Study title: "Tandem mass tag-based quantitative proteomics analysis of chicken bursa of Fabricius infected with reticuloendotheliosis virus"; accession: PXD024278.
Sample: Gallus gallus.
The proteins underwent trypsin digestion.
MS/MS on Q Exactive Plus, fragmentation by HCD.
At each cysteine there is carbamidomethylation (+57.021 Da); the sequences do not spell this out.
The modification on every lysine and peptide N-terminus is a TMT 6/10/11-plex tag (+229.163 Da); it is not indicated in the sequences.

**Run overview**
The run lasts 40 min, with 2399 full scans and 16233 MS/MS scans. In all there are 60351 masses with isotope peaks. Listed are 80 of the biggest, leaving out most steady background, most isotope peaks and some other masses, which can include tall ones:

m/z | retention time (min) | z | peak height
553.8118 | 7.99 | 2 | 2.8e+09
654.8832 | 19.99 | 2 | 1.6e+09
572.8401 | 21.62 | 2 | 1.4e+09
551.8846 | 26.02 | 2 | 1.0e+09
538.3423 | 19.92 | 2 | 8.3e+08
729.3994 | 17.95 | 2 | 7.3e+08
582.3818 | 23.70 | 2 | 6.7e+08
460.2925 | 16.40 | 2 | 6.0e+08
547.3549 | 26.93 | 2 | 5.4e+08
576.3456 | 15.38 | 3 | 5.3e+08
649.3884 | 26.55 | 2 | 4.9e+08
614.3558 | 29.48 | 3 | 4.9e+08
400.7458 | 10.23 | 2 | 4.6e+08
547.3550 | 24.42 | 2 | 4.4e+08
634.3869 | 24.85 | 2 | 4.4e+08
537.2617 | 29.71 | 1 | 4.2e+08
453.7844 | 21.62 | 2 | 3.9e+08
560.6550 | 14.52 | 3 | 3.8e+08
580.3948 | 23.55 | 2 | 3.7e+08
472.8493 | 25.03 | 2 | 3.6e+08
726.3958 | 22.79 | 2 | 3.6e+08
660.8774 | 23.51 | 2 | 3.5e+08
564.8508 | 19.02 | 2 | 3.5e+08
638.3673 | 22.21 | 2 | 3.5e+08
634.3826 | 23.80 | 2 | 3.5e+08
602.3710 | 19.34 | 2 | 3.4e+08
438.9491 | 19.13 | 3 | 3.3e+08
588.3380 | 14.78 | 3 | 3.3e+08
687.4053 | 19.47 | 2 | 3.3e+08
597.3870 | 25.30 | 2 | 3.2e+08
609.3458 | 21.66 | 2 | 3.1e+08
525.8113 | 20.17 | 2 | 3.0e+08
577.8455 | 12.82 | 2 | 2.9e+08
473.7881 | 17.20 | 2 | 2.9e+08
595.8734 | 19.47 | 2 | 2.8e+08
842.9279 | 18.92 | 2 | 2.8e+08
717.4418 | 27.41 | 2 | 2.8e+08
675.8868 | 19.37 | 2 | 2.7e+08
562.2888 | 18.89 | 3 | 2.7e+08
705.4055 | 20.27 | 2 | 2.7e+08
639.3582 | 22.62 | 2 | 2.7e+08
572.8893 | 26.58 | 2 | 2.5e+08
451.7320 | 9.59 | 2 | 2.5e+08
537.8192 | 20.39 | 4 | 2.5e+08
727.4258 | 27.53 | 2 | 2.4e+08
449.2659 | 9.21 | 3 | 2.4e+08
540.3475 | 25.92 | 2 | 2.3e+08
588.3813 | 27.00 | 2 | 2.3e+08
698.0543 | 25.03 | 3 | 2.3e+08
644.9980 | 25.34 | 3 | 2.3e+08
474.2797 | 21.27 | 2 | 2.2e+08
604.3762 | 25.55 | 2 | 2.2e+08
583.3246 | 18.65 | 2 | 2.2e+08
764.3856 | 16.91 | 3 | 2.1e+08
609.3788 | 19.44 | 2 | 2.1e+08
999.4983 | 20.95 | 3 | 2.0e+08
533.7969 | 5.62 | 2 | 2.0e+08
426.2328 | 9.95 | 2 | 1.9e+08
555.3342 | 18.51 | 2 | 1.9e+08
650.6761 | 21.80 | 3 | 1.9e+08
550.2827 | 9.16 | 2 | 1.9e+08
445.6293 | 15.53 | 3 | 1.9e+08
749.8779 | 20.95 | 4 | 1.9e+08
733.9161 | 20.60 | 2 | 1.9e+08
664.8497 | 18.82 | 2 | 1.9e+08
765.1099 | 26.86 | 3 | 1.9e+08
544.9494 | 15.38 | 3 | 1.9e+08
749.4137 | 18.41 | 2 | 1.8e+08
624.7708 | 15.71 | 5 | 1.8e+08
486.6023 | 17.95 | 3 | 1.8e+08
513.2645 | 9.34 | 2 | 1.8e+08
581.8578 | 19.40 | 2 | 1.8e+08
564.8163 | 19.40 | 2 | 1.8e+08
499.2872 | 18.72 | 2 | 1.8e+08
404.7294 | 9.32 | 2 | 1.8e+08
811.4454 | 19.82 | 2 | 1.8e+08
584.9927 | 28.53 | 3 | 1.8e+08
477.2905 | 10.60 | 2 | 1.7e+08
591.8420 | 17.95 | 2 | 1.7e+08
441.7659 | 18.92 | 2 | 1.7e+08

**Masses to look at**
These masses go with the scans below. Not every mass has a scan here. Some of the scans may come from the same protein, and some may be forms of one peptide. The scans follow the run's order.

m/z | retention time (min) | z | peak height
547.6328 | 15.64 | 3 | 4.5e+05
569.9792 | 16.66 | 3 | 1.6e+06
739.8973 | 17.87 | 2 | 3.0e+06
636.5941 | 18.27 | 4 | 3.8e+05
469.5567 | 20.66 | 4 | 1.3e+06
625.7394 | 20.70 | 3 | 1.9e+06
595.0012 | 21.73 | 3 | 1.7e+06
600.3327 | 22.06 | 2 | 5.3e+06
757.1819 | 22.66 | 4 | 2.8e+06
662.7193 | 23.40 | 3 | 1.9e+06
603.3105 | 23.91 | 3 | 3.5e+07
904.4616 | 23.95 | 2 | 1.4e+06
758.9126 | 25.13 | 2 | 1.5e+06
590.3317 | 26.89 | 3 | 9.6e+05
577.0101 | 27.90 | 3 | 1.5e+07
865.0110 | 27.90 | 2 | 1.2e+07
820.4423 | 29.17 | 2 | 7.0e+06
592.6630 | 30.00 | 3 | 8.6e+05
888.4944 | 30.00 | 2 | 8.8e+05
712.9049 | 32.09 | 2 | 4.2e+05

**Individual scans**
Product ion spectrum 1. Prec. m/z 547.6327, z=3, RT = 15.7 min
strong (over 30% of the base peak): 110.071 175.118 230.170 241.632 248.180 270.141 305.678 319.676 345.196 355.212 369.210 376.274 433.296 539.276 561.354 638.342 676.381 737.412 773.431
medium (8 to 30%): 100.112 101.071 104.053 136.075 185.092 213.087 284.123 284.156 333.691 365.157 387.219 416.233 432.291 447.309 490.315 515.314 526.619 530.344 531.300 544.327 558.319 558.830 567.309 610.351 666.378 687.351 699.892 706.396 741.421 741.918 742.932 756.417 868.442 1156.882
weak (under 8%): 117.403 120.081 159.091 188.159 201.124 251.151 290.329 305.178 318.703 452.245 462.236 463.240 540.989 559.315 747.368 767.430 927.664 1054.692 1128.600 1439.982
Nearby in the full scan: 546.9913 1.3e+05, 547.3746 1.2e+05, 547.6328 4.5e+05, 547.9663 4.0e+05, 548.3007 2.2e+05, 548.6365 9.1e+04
Proposed peptide: N[+0.9840]HGVVMPDANK, 0.99
Protein: Methylmalonate-semialdehyde/malonate-semialdehyde dehydrogenase [acylating], mitochondrial (ALDH6A1, A0A8V0XYN4)
Peak assignments: 376.274 y1, 490.315 y2, 561.354 y3, 676.381 y4, 773.431 y5, 387.219 y5^2, 345.196 b1, 241.632 b2^2, 539.276 b3, 270.141 b3^2, 638.342 b4, 319.676 b4^2, 737.412 b5, 369.210 b5^2, 544.327 y3-NH3, 610.351 a4, 185.092 int PD-CO, 213.087 int PD, 284.123 int PDA, 104.053 imm M, 110.071 imm H, 230.170 tag ion

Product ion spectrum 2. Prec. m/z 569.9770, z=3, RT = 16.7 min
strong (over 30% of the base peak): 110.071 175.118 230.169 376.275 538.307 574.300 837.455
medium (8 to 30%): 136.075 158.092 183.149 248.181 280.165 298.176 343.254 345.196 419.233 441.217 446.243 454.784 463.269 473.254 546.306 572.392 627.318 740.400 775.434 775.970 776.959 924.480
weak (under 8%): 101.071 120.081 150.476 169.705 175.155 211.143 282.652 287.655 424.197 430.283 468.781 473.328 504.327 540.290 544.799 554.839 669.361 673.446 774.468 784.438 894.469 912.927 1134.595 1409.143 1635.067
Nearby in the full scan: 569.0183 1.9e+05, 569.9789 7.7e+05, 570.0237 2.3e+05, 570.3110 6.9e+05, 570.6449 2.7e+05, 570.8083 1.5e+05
Proposed peptide: DTQPLSPISVHER, 0.99
Protein: RB transcriptional corepressor like 1 (RBL1, A0A8V0ZZS3)
Peak assignments: 175.118 y1, 441.217 y3, 540.290 y4, 627.318 y5, 740.400 y6, 837.455 y7, 419.233 y7^2, 924.480 y8, 345.196 b1, 446.243 b2, 574.300 b3, 784.438 b5, 158.092 y1-NH3, 424.197 y3-NH3, 546.306 a3, 183.149 int PL-CO, 211.143 int PL, 280.165 int PLS-H2O, 298.176 int PLS, 101.071 imm Q, 110.071 imm H, 230.169 tag ion

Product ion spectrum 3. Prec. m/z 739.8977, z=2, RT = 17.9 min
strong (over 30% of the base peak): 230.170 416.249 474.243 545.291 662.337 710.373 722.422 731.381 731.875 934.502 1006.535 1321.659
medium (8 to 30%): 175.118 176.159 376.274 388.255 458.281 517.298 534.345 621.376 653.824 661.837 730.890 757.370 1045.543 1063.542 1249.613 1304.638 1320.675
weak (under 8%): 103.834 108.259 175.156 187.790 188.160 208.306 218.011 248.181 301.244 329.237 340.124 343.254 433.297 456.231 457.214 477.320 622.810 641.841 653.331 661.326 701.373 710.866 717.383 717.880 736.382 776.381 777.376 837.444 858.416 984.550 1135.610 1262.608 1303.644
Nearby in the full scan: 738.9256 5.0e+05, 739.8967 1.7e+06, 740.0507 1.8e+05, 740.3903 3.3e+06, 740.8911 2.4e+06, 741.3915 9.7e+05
Proposed peptide: WEPDTSGTK, 0.99
Protein: Amyloid beta like protein 2 (APLP2, F1P0A7)
Peak assignments: 376.274 y1, 477.320 y2, 534.345 y3, 621.376 y4, 722.422 y5, 837.444 y6, 934.502 y7, 1063.542 y8, 416.249 b1, 545.291 b2, 757.370 b4, 858.416 b5, 1045.543 y8-H2O, 388.255 a1, 517.298 a2, 730.890 prec-H2O^2, 731.381 prec-NH3^2, 230.170 tag ion

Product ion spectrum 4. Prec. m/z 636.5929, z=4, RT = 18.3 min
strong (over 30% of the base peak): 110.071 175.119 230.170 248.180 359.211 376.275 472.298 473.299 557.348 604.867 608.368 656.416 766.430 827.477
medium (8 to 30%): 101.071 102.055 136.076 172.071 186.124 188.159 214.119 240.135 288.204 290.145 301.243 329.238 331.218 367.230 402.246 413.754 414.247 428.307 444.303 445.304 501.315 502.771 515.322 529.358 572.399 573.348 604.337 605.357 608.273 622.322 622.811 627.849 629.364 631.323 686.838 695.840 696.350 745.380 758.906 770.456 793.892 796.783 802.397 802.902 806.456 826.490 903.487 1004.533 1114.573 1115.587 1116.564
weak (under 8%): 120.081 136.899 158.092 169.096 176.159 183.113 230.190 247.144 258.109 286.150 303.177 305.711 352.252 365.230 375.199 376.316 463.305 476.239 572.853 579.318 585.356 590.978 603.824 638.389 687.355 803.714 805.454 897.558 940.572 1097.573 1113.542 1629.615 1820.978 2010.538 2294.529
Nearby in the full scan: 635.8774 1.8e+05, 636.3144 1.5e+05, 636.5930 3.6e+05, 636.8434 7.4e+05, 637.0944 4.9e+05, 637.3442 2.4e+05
Proposed peptide: VVEVNGLNVEQETHHQVVQR, 0.99
Protein: Na(+)/H(+) exchange regulatory cofactor NHE-RF (SLC9A3R2, A0A8V0YXB1)
Peak assignments: 175.119 y1, 303.177 y2, 402.246 y3, 501.315 y4, 629.364 y5, 766.430 y6, 903.487 y7, 1004.533 y8, 502.771 y8^2, 631.323 y10^2, 695.840 y11^2, 745.380 y12^2, 802.397 y13^2, 329.238 b1, 428.307 b2, 557.348 b3, 656.416 b4, 770.456 b5, 827.477 b6, 940.572 b7, 158.092 y1-NH3, 286.150 y2-NH3, 375.199 y6-NH3^2, 1116.564 y9-NH3, 622.322 y10-H2O^2, 622.811 y10-NH3^2, 686.838 y11-H2O^2, 793.892 y13-NH3^2, 301.243 a1, 529.358 a3, 101.071 imm Q, 102.055 imm E, 110.071 imm H, 230.170 tag ion, 802.902 y13^2 M+1

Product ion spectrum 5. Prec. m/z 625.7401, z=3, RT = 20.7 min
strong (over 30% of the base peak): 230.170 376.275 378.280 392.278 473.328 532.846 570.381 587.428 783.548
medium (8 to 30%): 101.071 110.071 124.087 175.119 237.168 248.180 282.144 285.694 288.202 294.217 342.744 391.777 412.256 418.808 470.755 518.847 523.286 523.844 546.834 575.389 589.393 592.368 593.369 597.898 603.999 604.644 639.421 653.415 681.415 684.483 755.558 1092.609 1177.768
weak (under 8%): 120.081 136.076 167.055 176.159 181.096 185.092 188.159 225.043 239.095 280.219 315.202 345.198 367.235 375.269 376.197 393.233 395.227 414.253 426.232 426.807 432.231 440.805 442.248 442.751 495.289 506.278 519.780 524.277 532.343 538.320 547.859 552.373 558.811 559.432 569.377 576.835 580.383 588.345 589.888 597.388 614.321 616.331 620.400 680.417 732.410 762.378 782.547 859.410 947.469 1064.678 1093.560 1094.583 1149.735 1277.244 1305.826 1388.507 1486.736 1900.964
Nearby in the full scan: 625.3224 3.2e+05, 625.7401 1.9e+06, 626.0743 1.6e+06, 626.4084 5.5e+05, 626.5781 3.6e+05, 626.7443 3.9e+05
Proposed peptide: KPVPPSLQPPK, 0.99
Protein: Translocation protein SEC63 homolog (SEC63, A0A8V0YP44)
Peak assignments: 376.275 y1, 473.328 y2, 237.168 y2^2, 570.381 y3, 285.694 y3^2, 546.834 y8^2, 587.428 b1, 294.217 b1^2, 684.483 b2, 342.744 b2^2, 783.548 b3, 392.278 b3^2, 440.805 b4^2, 1064.678 b6, 532.846 b6^2, 1177.768 b7, 589.393 b7^2, 1305.826 b8, 653.415 b8^2, 552.373 y3-H2O, 681.415 y4-NH3, 538.320 y8-NH3^2, 523.844 b6-H2O^2, 580.383 b7-H2O^2, 559.432 a1, 755.558 a3, 185.092 int PS, 282.144 int PPS, 395.227 int PPSL, 426.232 int PSLQ, 523.286 int PPSLQ, 101.071 imm Q, 230.170 tag ion

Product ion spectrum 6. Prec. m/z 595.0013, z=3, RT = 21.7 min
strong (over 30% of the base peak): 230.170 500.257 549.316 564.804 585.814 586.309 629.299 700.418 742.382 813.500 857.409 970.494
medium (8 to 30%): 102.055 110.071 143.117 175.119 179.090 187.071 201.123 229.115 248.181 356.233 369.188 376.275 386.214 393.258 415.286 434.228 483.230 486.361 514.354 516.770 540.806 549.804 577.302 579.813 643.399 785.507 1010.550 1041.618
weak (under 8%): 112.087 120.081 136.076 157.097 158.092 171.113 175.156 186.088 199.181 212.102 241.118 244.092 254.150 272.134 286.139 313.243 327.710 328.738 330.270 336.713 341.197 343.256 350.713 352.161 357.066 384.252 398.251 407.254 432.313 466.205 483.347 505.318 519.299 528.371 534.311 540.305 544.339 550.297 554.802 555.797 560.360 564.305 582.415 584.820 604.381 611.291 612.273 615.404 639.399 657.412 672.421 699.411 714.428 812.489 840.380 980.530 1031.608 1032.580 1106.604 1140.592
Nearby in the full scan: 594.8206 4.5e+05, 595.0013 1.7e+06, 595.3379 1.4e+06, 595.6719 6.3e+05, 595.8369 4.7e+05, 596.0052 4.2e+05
Proposed peptide: not identified

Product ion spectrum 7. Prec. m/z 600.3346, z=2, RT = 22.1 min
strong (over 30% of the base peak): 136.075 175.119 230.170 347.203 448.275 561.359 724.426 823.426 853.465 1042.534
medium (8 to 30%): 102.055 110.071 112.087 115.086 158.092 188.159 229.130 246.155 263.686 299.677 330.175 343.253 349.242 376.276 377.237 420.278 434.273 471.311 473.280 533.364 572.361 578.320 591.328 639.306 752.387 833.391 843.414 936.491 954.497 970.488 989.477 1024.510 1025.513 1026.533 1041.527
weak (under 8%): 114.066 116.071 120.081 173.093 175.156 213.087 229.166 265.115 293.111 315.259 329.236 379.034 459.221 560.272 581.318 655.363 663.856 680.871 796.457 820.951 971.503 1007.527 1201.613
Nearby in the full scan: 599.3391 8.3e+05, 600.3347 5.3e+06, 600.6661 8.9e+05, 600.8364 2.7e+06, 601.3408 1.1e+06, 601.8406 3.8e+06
Proposed peptide: FAIYETAR, 0.99
Protein: Solute carrier family 25 member 10 (SLC25A10, A0A8V1AJQ4)
Peak assignments: 175.119 y1, 246.155 y2, 347.203 y3, 639.306 y5, 752.387 y6, 823.426 y7, 377.237 b1, 448.275 b2, 561.359 b3, 724.426 b4, 853.465 b5, 158.092 y1-NH3, 229.130 y2-NH3, 330.175 y3-NH3, 459.221 y4-NH3, 936.491 b6-H2O, 1007.527 b7-H2O, 349.242 a1, 420.278 a2, 533.364 a3, 591.328 prec-H2O^2, 173.093 int TA, 293.111 int YE, 102.055 imm E, 112.087 imm R-NH3, 120.081 imm F, 136.075 imm Y, 230.170 tag ion

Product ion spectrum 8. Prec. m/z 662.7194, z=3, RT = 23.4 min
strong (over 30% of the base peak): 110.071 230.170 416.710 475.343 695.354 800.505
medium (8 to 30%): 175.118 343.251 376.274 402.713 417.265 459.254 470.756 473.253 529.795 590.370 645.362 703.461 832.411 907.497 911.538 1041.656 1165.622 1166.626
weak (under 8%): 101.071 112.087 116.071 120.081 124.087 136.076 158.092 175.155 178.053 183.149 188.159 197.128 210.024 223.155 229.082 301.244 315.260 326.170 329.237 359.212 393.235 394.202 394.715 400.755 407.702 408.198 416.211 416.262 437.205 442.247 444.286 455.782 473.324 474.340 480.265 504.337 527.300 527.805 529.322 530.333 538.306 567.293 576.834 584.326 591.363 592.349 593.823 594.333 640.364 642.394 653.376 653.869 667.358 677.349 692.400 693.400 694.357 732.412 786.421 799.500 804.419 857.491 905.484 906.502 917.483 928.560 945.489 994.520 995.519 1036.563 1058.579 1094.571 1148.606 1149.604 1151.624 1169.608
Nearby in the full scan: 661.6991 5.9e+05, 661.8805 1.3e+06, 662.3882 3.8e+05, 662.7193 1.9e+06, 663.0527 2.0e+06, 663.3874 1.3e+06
Proposed peptide: YSSQHILQPLDVK, 0.99
Protein: Vacuolar protein sorting 13 homolog A (VPS13A, A0A8V0YYF0)
Peak assignments: 376.274 y1, 475.343 y2, 590.370 y3, 703.461 y4, 800.505 y5, 400.755 y5^2, 928.560 y6, 1041.656 y7, 393.235 b1, 480.265 b2, 567.293 b3, 695.354 b4, 832.411 b5, 416.710 b5^2, 945.489 b6, 473.253 b6^2, 1058.579 b7, 529.795 b7^2, 593.823 b8^2, 911.538 y6-NH3, 455.782 y6-H2O^2, 677.349 b4-H2O, 407.702 b5-H2O^2, 408.198 b5-NH3^2, 1169.608 b8-NH3, 667.358 a4, 804.419 a5, 326.170 int PLD, 101.071 imm Q, 110.071 imm H, 136.076 imm Y, 230.170 tag ion

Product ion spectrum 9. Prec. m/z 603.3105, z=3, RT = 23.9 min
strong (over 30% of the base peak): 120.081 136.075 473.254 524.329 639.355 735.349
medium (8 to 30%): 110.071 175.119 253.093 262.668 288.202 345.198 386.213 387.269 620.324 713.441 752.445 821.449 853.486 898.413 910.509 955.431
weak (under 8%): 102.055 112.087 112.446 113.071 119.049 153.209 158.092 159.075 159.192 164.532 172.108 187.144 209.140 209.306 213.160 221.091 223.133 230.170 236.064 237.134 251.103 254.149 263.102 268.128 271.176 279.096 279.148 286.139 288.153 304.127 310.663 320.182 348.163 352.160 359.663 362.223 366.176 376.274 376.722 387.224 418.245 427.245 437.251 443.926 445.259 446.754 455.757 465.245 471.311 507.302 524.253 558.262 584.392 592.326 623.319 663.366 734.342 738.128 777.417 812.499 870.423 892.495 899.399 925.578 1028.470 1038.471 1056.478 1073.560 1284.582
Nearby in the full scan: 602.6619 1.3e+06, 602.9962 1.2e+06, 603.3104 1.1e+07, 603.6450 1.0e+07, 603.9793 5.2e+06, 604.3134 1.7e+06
Proposed peptide: DQFDYGTLDHVIR, 0.99
Protein: NAD(P) transhydrogenase, mitochondrial (NNT, A0A8V0YP51)
Peak assignments: 175.119 y1, 288.202 y2, 387.269 y3, 524.329 y4, 262.668 y4^2, 639.355 y5, 320.182 y5^2, 752.445 y6, 376.722 y6^2, 853.486 y7, 427.245 y7^2, 910.509 y8, 455.757 y8^2, 1073.560 y9, 345.198 b1, 473.254 b2, 620.324 b3, 735.349 b4, 898.413 b5, 955.431 b6, 1056.478 b7, 1284.582 b9, 158.092 y1-NH3, 271.176 y2-NH3, 507.302 y4-NH3, 418.245 y7-H2O^2, 892.495 y8-H2O, 446.754 y8-H2O^2, 1038.471 b7-H2O, 445.259 a2, 592.326 a3, 159.075 int GT, 209.140 int HV-CO, 213.160 int VI, 221.091 int YG, 237.134 int HV, 251.103 int DY-CO, 253.093 int DH, 263.102 int FD, 279.096 int DY, 352.160 int DHV, 366.176 int LDH, 465.245 int LDHV, 110.071 imm H, 112.087 imm R-NH3, 120.081 imm F, 136.075 imm Y, 230.170 tag ion
Likely interfering peptide: LQLEVLEGHGDGPGR/3 at m/z 602.66, with 386.213 y4, 471.311 b2, 558.262 y6, 584.392 b3, 713.441 b4, 812.499 b5

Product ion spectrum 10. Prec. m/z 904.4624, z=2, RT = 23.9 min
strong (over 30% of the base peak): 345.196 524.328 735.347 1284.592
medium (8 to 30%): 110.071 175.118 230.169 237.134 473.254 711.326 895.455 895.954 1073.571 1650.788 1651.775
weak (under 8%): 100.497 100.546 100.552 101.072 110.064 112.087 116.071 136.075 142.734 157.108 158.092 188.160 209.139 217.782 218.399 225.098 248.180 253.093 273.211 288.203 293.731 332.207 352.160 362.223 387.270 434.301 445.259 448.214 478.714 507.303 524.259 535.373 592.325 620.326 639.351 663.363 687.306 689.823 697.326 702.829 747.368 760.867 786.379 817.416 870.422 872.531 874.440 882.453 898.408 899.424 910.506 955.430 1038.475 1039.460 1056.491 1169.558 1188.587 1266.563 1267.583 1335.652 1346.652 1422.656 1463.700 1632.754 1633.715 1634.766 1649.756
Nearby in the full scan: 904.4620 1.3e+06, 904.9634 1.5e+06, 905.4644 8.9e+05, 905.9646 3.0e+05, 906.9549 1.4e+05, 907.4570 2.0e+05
The same neutral mass as scan 9, at another charge and at about the same time. Recurring here: scan 9's b9, y1, y2, y3, y4, y5, y8 and y9.
Proposed peptide: DQFDYGTLDHVIR, 0.99
Protein: NAD(P) transhydrogenase, mitochondrial (NNT, A0A8V0YP51)
Peak assignments: 175.118 y1, 288.203 y2, 387.270 y3, 524.328 y4, 639.351 y5, 910.506 y8, 1073.571 y9, 1188.587 y10, 1335.652 y11, 1463.700 y12, 345.196 b1, 473.254 b2, 620.326 b3, 735.347 b4, 898.408 b5, 955.430 b6, 1056.491 b7, 1169.558 b8, 1284.592 b9, 711.326 b10^2, 760.867 b11^2, 817.416 b12^2, 157.108 y1-H2O, 158.092 y1-NH3, 507.303 y4-NH3, 1038.475 b7-H2O, 1039.460 b7-NH3, 1266.563 b9-H2O, 1267.583 b9-NH3, 445.259 a2, 592.325 a3, 870.422 a5, 895.455 prec-H2O^2, 895.954 prec-NH3^2, 209.139 int HV-CO, 225.098 int DH-CO, 237.134 int HV, 253.093 int DH, 352.160 int DHV, 101.072 imm Q, 110.071 imm H, 112.087 imm R-NH3, 136.075 imm Y, 230.169 tag ion

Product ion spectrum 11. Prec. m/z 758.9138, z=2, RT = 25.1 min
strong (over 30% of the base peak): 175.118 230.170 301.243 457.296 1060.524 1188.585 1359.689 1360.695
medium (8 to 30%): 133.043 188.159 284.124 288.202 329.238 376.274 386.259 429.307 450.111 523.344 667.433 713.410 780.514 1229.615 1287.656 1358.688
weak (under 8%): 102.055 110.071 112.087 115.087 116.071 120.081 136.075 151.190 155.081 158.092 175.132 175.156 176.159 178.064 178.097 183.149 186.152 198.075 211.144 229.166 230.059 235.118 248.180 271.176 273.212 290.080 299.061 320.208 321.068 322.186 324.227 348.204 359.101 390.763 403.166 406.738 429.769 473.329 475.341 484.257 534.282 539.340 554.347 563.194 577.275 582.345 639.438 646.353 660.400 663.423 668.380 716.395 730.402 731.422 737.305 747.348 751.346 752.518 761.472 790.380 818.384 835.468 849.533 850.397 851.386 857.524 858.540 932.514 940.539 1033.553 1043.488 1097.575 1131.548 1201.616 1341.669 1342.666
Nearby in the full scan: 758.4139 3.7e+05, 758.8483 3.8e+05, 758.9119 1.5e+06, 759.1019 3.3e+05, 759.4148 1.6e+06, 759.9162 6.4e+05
Proposed peptide: VGAPLICCEIR, 0.99
Protein: long-chain-fatty-acid--CoA ligase (ACSL4, A0A8V0YSN7)
Peak assignments: 175.118 y1, 288.202 y2, 577.275 y4, 737.305 y5, 1060.524 y8, 1188.585 y10, 329.238 b1, 386.259 b2, 457.296 b3, 554.347 b4, 667.433 b5, 780.514 b6, 940.539 b7, 1229.615 b9, 158.092 y1-NH3, 271.176 y2-NH3, 301.243 a1, 639.438 a5, 752.518 a6, 1201.616 a9, 324.227 int PLI, 403.166 int CEI, 450.111 int CCE, 484.257 int PLIC, 563.194 int ICCE, 102.055 imm E, 112.087 imm R-NH3, 133.043 imm C(cam), 230.170 tag ion

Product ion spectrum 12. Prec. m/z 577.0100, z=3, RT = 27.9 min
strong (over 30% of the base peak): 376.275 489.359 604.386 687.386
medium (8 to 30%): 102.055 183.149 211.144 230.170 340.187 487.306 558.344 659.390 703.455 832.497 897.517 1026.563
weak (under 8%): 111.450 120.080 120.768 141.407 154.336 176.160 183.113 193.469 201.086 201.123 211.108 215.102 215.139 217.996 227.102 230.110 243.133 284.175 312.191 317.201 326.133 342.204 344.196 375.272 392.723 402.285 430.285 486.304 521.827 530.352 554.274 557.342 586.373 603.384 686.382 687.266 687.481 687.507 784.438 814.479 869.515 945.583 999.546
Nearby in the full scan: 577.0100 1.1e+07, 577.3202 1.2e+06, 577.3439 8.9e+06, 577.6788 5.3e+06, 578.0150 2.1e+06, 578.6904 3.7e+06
Proposed peptide: SLGAEPLEVDIK, 0.99
Protein: NAD(P) transhydrogenase, mitochondrial (NNT, A0A8V0YP51)
Peak assignments: 376.275 y1, 489.359 y2, 604.386 y3, 703.455 y4, 832.497 y5, 945.583 y6, 317.201 b1, 430.285 b2, 487.306 b3, 558.344 b4, 687.386 b5, 784.438 b6, 897.517 b7, 1026.563 b8, 586.373 y3-H2O, 814.479 y5-H2O, 530.352 a4, 659.390 a5, 183.149 int PL-CO, 201.086 int AE, 211.144 int PL, 215.102 int VD, 215.139 int LE-CO, 227.102 int EP, 243.133 int LE, 340.187 int EPL, 342.204 int LEV, 102.055 imm E, 230.170 tag ion

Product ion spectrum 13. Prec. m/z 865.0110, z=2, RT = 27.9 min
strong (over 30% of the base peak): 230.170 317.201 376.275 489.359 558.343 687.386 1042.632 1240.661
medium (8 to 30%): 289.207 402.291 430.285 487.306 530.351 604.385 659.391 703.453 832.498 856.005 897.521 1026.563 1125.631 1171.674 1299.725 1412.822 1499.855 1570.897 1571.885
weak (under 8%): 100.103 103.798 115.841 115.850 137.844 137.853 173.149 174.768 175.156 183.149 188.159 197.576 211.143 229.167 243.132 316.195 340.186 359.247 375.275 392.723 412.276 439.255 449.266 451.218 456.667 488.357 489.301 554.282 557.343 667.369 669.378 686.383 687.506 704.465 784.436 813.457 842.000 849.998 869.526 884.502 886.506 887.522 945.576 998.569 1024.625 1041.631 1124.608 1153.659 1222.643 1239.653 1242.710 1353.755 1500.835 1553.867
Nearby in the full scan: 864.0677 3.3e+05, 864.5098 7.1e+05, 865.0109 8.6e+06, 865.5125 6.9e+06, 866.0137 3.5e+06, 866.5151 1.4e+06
The same neutral mass as scan 12, in a different charge state and at about the same time. Recurring here: that scan's b7, b8, y1, y2, y3, y4, y5 and y6.
Proposed peptide: SLGAEPLEVDIK, 0.99
Protein: NAD(P) transhydrogenase, mitochondrial (NNT, A0A8V0YP51)
Peak assignments: 376.275 y1, 489.359 y2, 604.385 y3, 703.453 y4, 832.498 y5, 945.576 y6, 1042.632 y7, 1171.674 y8, 1242.710 y9, 1299.725 y10, 1412.822 y11, 317.201 b1, 430.285 b2, 487.306 b3, 558.343 b4, 687.386 b5, 784.436 b6, 897.521 b7, 1026.563 b8, 1125.631 b9, 1240.661 b10, 1353.755 b11, 359.247 y1-NH3, 1024.625 y7-H2O, 1153.659 y8-H2O, 412.276 b2-H2O, 669.378 b5-H2O, 1222.643 b10-H2O, 289.207 a1, 402.291 a2, 530.351 a4, 659.391 a5, 869.526 a7, 998.569 a8, 856.005 prec-H2O^2, 183.149 int PL-CO, 211.143 int PL, 243.132 int LE, 340.186 int EPL, 439.255 int PLEV, 554.282 int PLEVD, 667.369 int PLEVDI, 230.170 tag ion

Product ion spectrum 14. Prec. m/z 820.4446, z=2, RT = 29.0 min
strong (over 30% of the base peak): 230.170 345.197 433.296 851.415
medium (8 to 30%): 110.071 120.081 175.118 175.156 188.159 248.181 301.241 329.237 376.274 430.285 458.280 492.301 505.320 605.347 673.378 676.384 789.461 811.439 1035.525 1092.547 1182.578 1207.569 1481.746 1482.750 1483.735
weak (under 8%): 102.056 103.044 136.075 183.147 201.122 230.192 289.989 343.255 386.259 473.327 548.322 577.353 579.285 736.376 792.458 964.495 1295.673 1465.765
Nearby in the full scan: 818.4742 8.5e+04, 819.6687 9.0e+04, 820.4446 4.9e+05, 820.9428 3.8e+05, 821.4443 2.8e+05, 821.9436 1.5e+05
Proposed peptide: DLFMDIQDGK, 0.99
Protein: Calmin (CLMN, A0A8V0Z224)
Peak assignments: 376.274 y1, 433.296 y2, 548.322 y3, 676.384 y4, 789.461 y5, 1035.525 y7, 1295.673 y9, 345.197 b1, 458.280 b2, 605.347 b3, 736.376 b4, 851.415 b5, 964.495 b6, 1092.547 b7, 1207.569 b8, 430.285 a2, 577.353 a3, 811.439 prec-H2O^2, 120.081 imm F, 230.170 tag ion

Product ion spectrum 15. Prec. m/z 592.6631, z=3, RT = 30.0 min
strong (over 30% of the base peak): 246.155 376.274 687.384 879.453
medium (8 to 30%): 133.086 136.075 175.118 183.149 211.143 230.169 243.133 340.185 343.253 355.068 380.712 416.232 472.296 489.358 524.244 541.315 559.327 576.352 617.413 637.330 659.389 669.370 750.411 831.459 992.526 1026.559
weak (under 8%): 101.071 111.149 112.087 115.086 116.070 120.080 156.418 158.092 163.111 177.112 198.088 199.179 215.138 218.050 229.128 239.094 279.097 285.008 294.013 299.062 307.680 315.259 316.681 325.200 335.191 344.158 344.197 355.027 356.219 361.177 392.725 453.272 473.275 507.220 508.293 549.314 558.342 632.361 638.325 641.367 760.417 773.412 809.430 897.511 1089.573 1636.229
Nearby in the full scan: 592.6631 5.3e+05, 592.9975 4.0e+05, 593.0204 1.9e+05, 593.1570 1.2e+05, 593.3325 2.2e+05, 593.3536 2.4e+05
Proposed peptide: IESQPLEIIYDAR, 0.99
Protein: Vacuolar protein sorting 13 homolog A (VPS13A, A0A8V0YYF0)
Peak assignments: 175.118 y1, 246.155 y2, 361.177 y3, 524.244 y4, 637.330 y5, 750.411 y6, 879.453 y7, 992.526 y8, 343.253 b1, 472.296 b2, 559.327 b3, 687.384 b4, 897.511 b6, 1026.559 b7, 158.092 y1-NH3, 229.128 y2-NH3, 344.158 y3-NH3, 507.220 y4-NH3, 541.315 b3-H2O, 669.370 b4-H2O, 315.259 a1, 659.389 a4, 183.149 int PL-CO, 211.143 int PL, 215.138 int LE-CO, 243.133 int LE, 279.097 int YD, 340.185 int PLE, 356.219 int LEI, 453.272 int PLEI, 101.071 imm Q, 112.087 imm R-NH3, 136.075 imm Y, 230.169 tag ion

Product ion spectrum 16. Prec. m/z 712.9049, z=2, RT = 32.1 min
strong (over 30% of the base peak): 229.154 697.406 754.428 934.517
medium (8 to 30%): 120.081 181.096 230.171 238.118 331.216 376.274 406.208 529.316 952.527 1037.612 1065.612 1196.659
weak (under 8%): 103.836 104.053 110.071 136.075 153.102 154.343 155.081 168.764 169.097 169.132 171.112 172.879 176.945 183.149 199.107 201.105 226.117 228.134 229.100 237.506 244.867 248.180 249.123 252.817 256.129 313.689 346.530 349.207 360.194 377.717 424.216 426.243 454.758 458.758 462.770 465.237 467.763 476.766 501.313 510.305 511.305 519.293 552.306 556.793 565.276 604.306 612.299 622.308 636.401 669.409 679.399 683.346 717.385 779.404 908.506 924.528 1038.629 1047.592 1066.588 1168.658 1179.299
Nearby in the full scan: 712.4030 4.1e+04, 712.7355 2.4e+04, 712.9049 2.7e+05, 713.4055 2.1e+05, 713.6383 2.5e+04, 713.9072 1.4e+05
Proposed peptide: TPTPAGPTIMPL, 0.99
Protein: Isoform 2 of KH domain-containing RNA-binding protein QKI (QKI, Q9YH18-2) (or a close relative)
Peak assignments: 229.154 y2, 360.194 y3, 331.216 b1, 529.316 b3, 697.406 b5, 754.428 b6, 952.527 b8, 1065.612 b9, 1196.659 b10, 511.305 b3-H2O, 679.399 b5-H2O, 934.517 b8-H2O, 1047.592 b9-H2O, 669.409 a5, 924.528 a8, 1037.612 a9, 1168.658 a10, 155.081 int GP, 169.097 int PA, 171.112 int PT-CO, 181.096 int PT-H2O, 199.107 int PT, 201.105 int MP-CO, 226.117 int PAG, 229.100 int MP, 238.118 int GPT-H2O, 256.129 int GPT, 424.216 int PTPAG, 104.053 imm M, 230.171 tag ion

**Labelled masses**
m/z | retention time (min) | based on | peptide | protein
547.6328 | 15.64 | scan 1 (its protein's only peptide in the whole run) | N[+0.9840]HGVVMPDANK | ALDH6A1 (rests on one peptide)
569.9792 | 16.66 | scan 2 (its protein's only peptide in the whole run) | DTQPLSPISVHER | RBL1 (rests on one peptide)
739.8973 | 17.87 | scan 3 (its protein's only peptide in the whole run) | WEPDTSGTK | APLP2 (rests on one peptide)
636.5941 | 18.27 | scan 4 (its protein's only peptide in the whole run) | VVEVNGLNVEQETHHQVVQR | SLC9A3R2 (rests on one peptide)
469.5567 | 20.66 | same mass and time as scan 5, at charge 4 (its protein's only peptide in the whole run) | KPVPPSLQPPK | SEC63 (rests on one peptide)
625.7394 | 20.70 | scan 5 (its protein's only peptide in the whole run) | KPVPPSLQPPK | SEC63 (rests on one peptide)
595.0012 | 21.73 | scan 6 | unknown | -
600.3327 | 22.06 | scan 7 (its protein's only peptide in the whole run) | FAIYETAR | SLC25A10 (rests on one peptide)
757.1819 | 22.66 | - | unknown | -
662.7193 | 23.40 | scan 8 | YSSQHILQPLDVK | VPS13A
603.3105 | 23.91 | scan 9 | DQFDYGTLDHVIR | NNT
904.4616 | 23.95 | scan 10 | DQFDYGTLDHVIR | NNT
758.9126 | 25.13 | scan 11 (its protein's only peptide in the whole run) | VGAPLICCEIR | ACSL4 (rests on one peptide)
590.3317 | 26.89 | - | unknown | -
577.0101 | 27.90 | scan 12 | SLGAEPLEVDIK | NNT
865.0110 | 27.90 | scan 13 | SLGAEPLEVDIK | NNT
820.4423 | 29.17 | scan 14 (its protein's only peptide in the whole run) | DLFMDIQDGK | CLMN (rests on one peptide)
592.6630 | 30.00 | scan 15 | IESQPLEIIYDAR | VPS13A
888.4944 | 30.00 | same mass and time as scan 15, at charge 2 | IESQPLEIIYDAR | VPS13A
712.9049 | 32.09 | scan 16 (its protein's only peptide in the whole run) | TPTPAGPTIMPL | QKI (or a close relative) (rests on one peptide)

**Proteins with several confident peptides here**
- Scans 8 and 15: 2 peptides of Vacuolar protein sorting 13 homolog A (VPS13A, A0A8V0YYF0). These scans cover residues 589-601 and 756-768 of its 3209 residues.
- Scans 9, 10, 12 and 13: 2 peptides of NAD(P) transhydrogenase, mitochondrial (NNT, A0A8V0YP51). These scans cover residues 287-298 and 431-443 of its 1105 residues.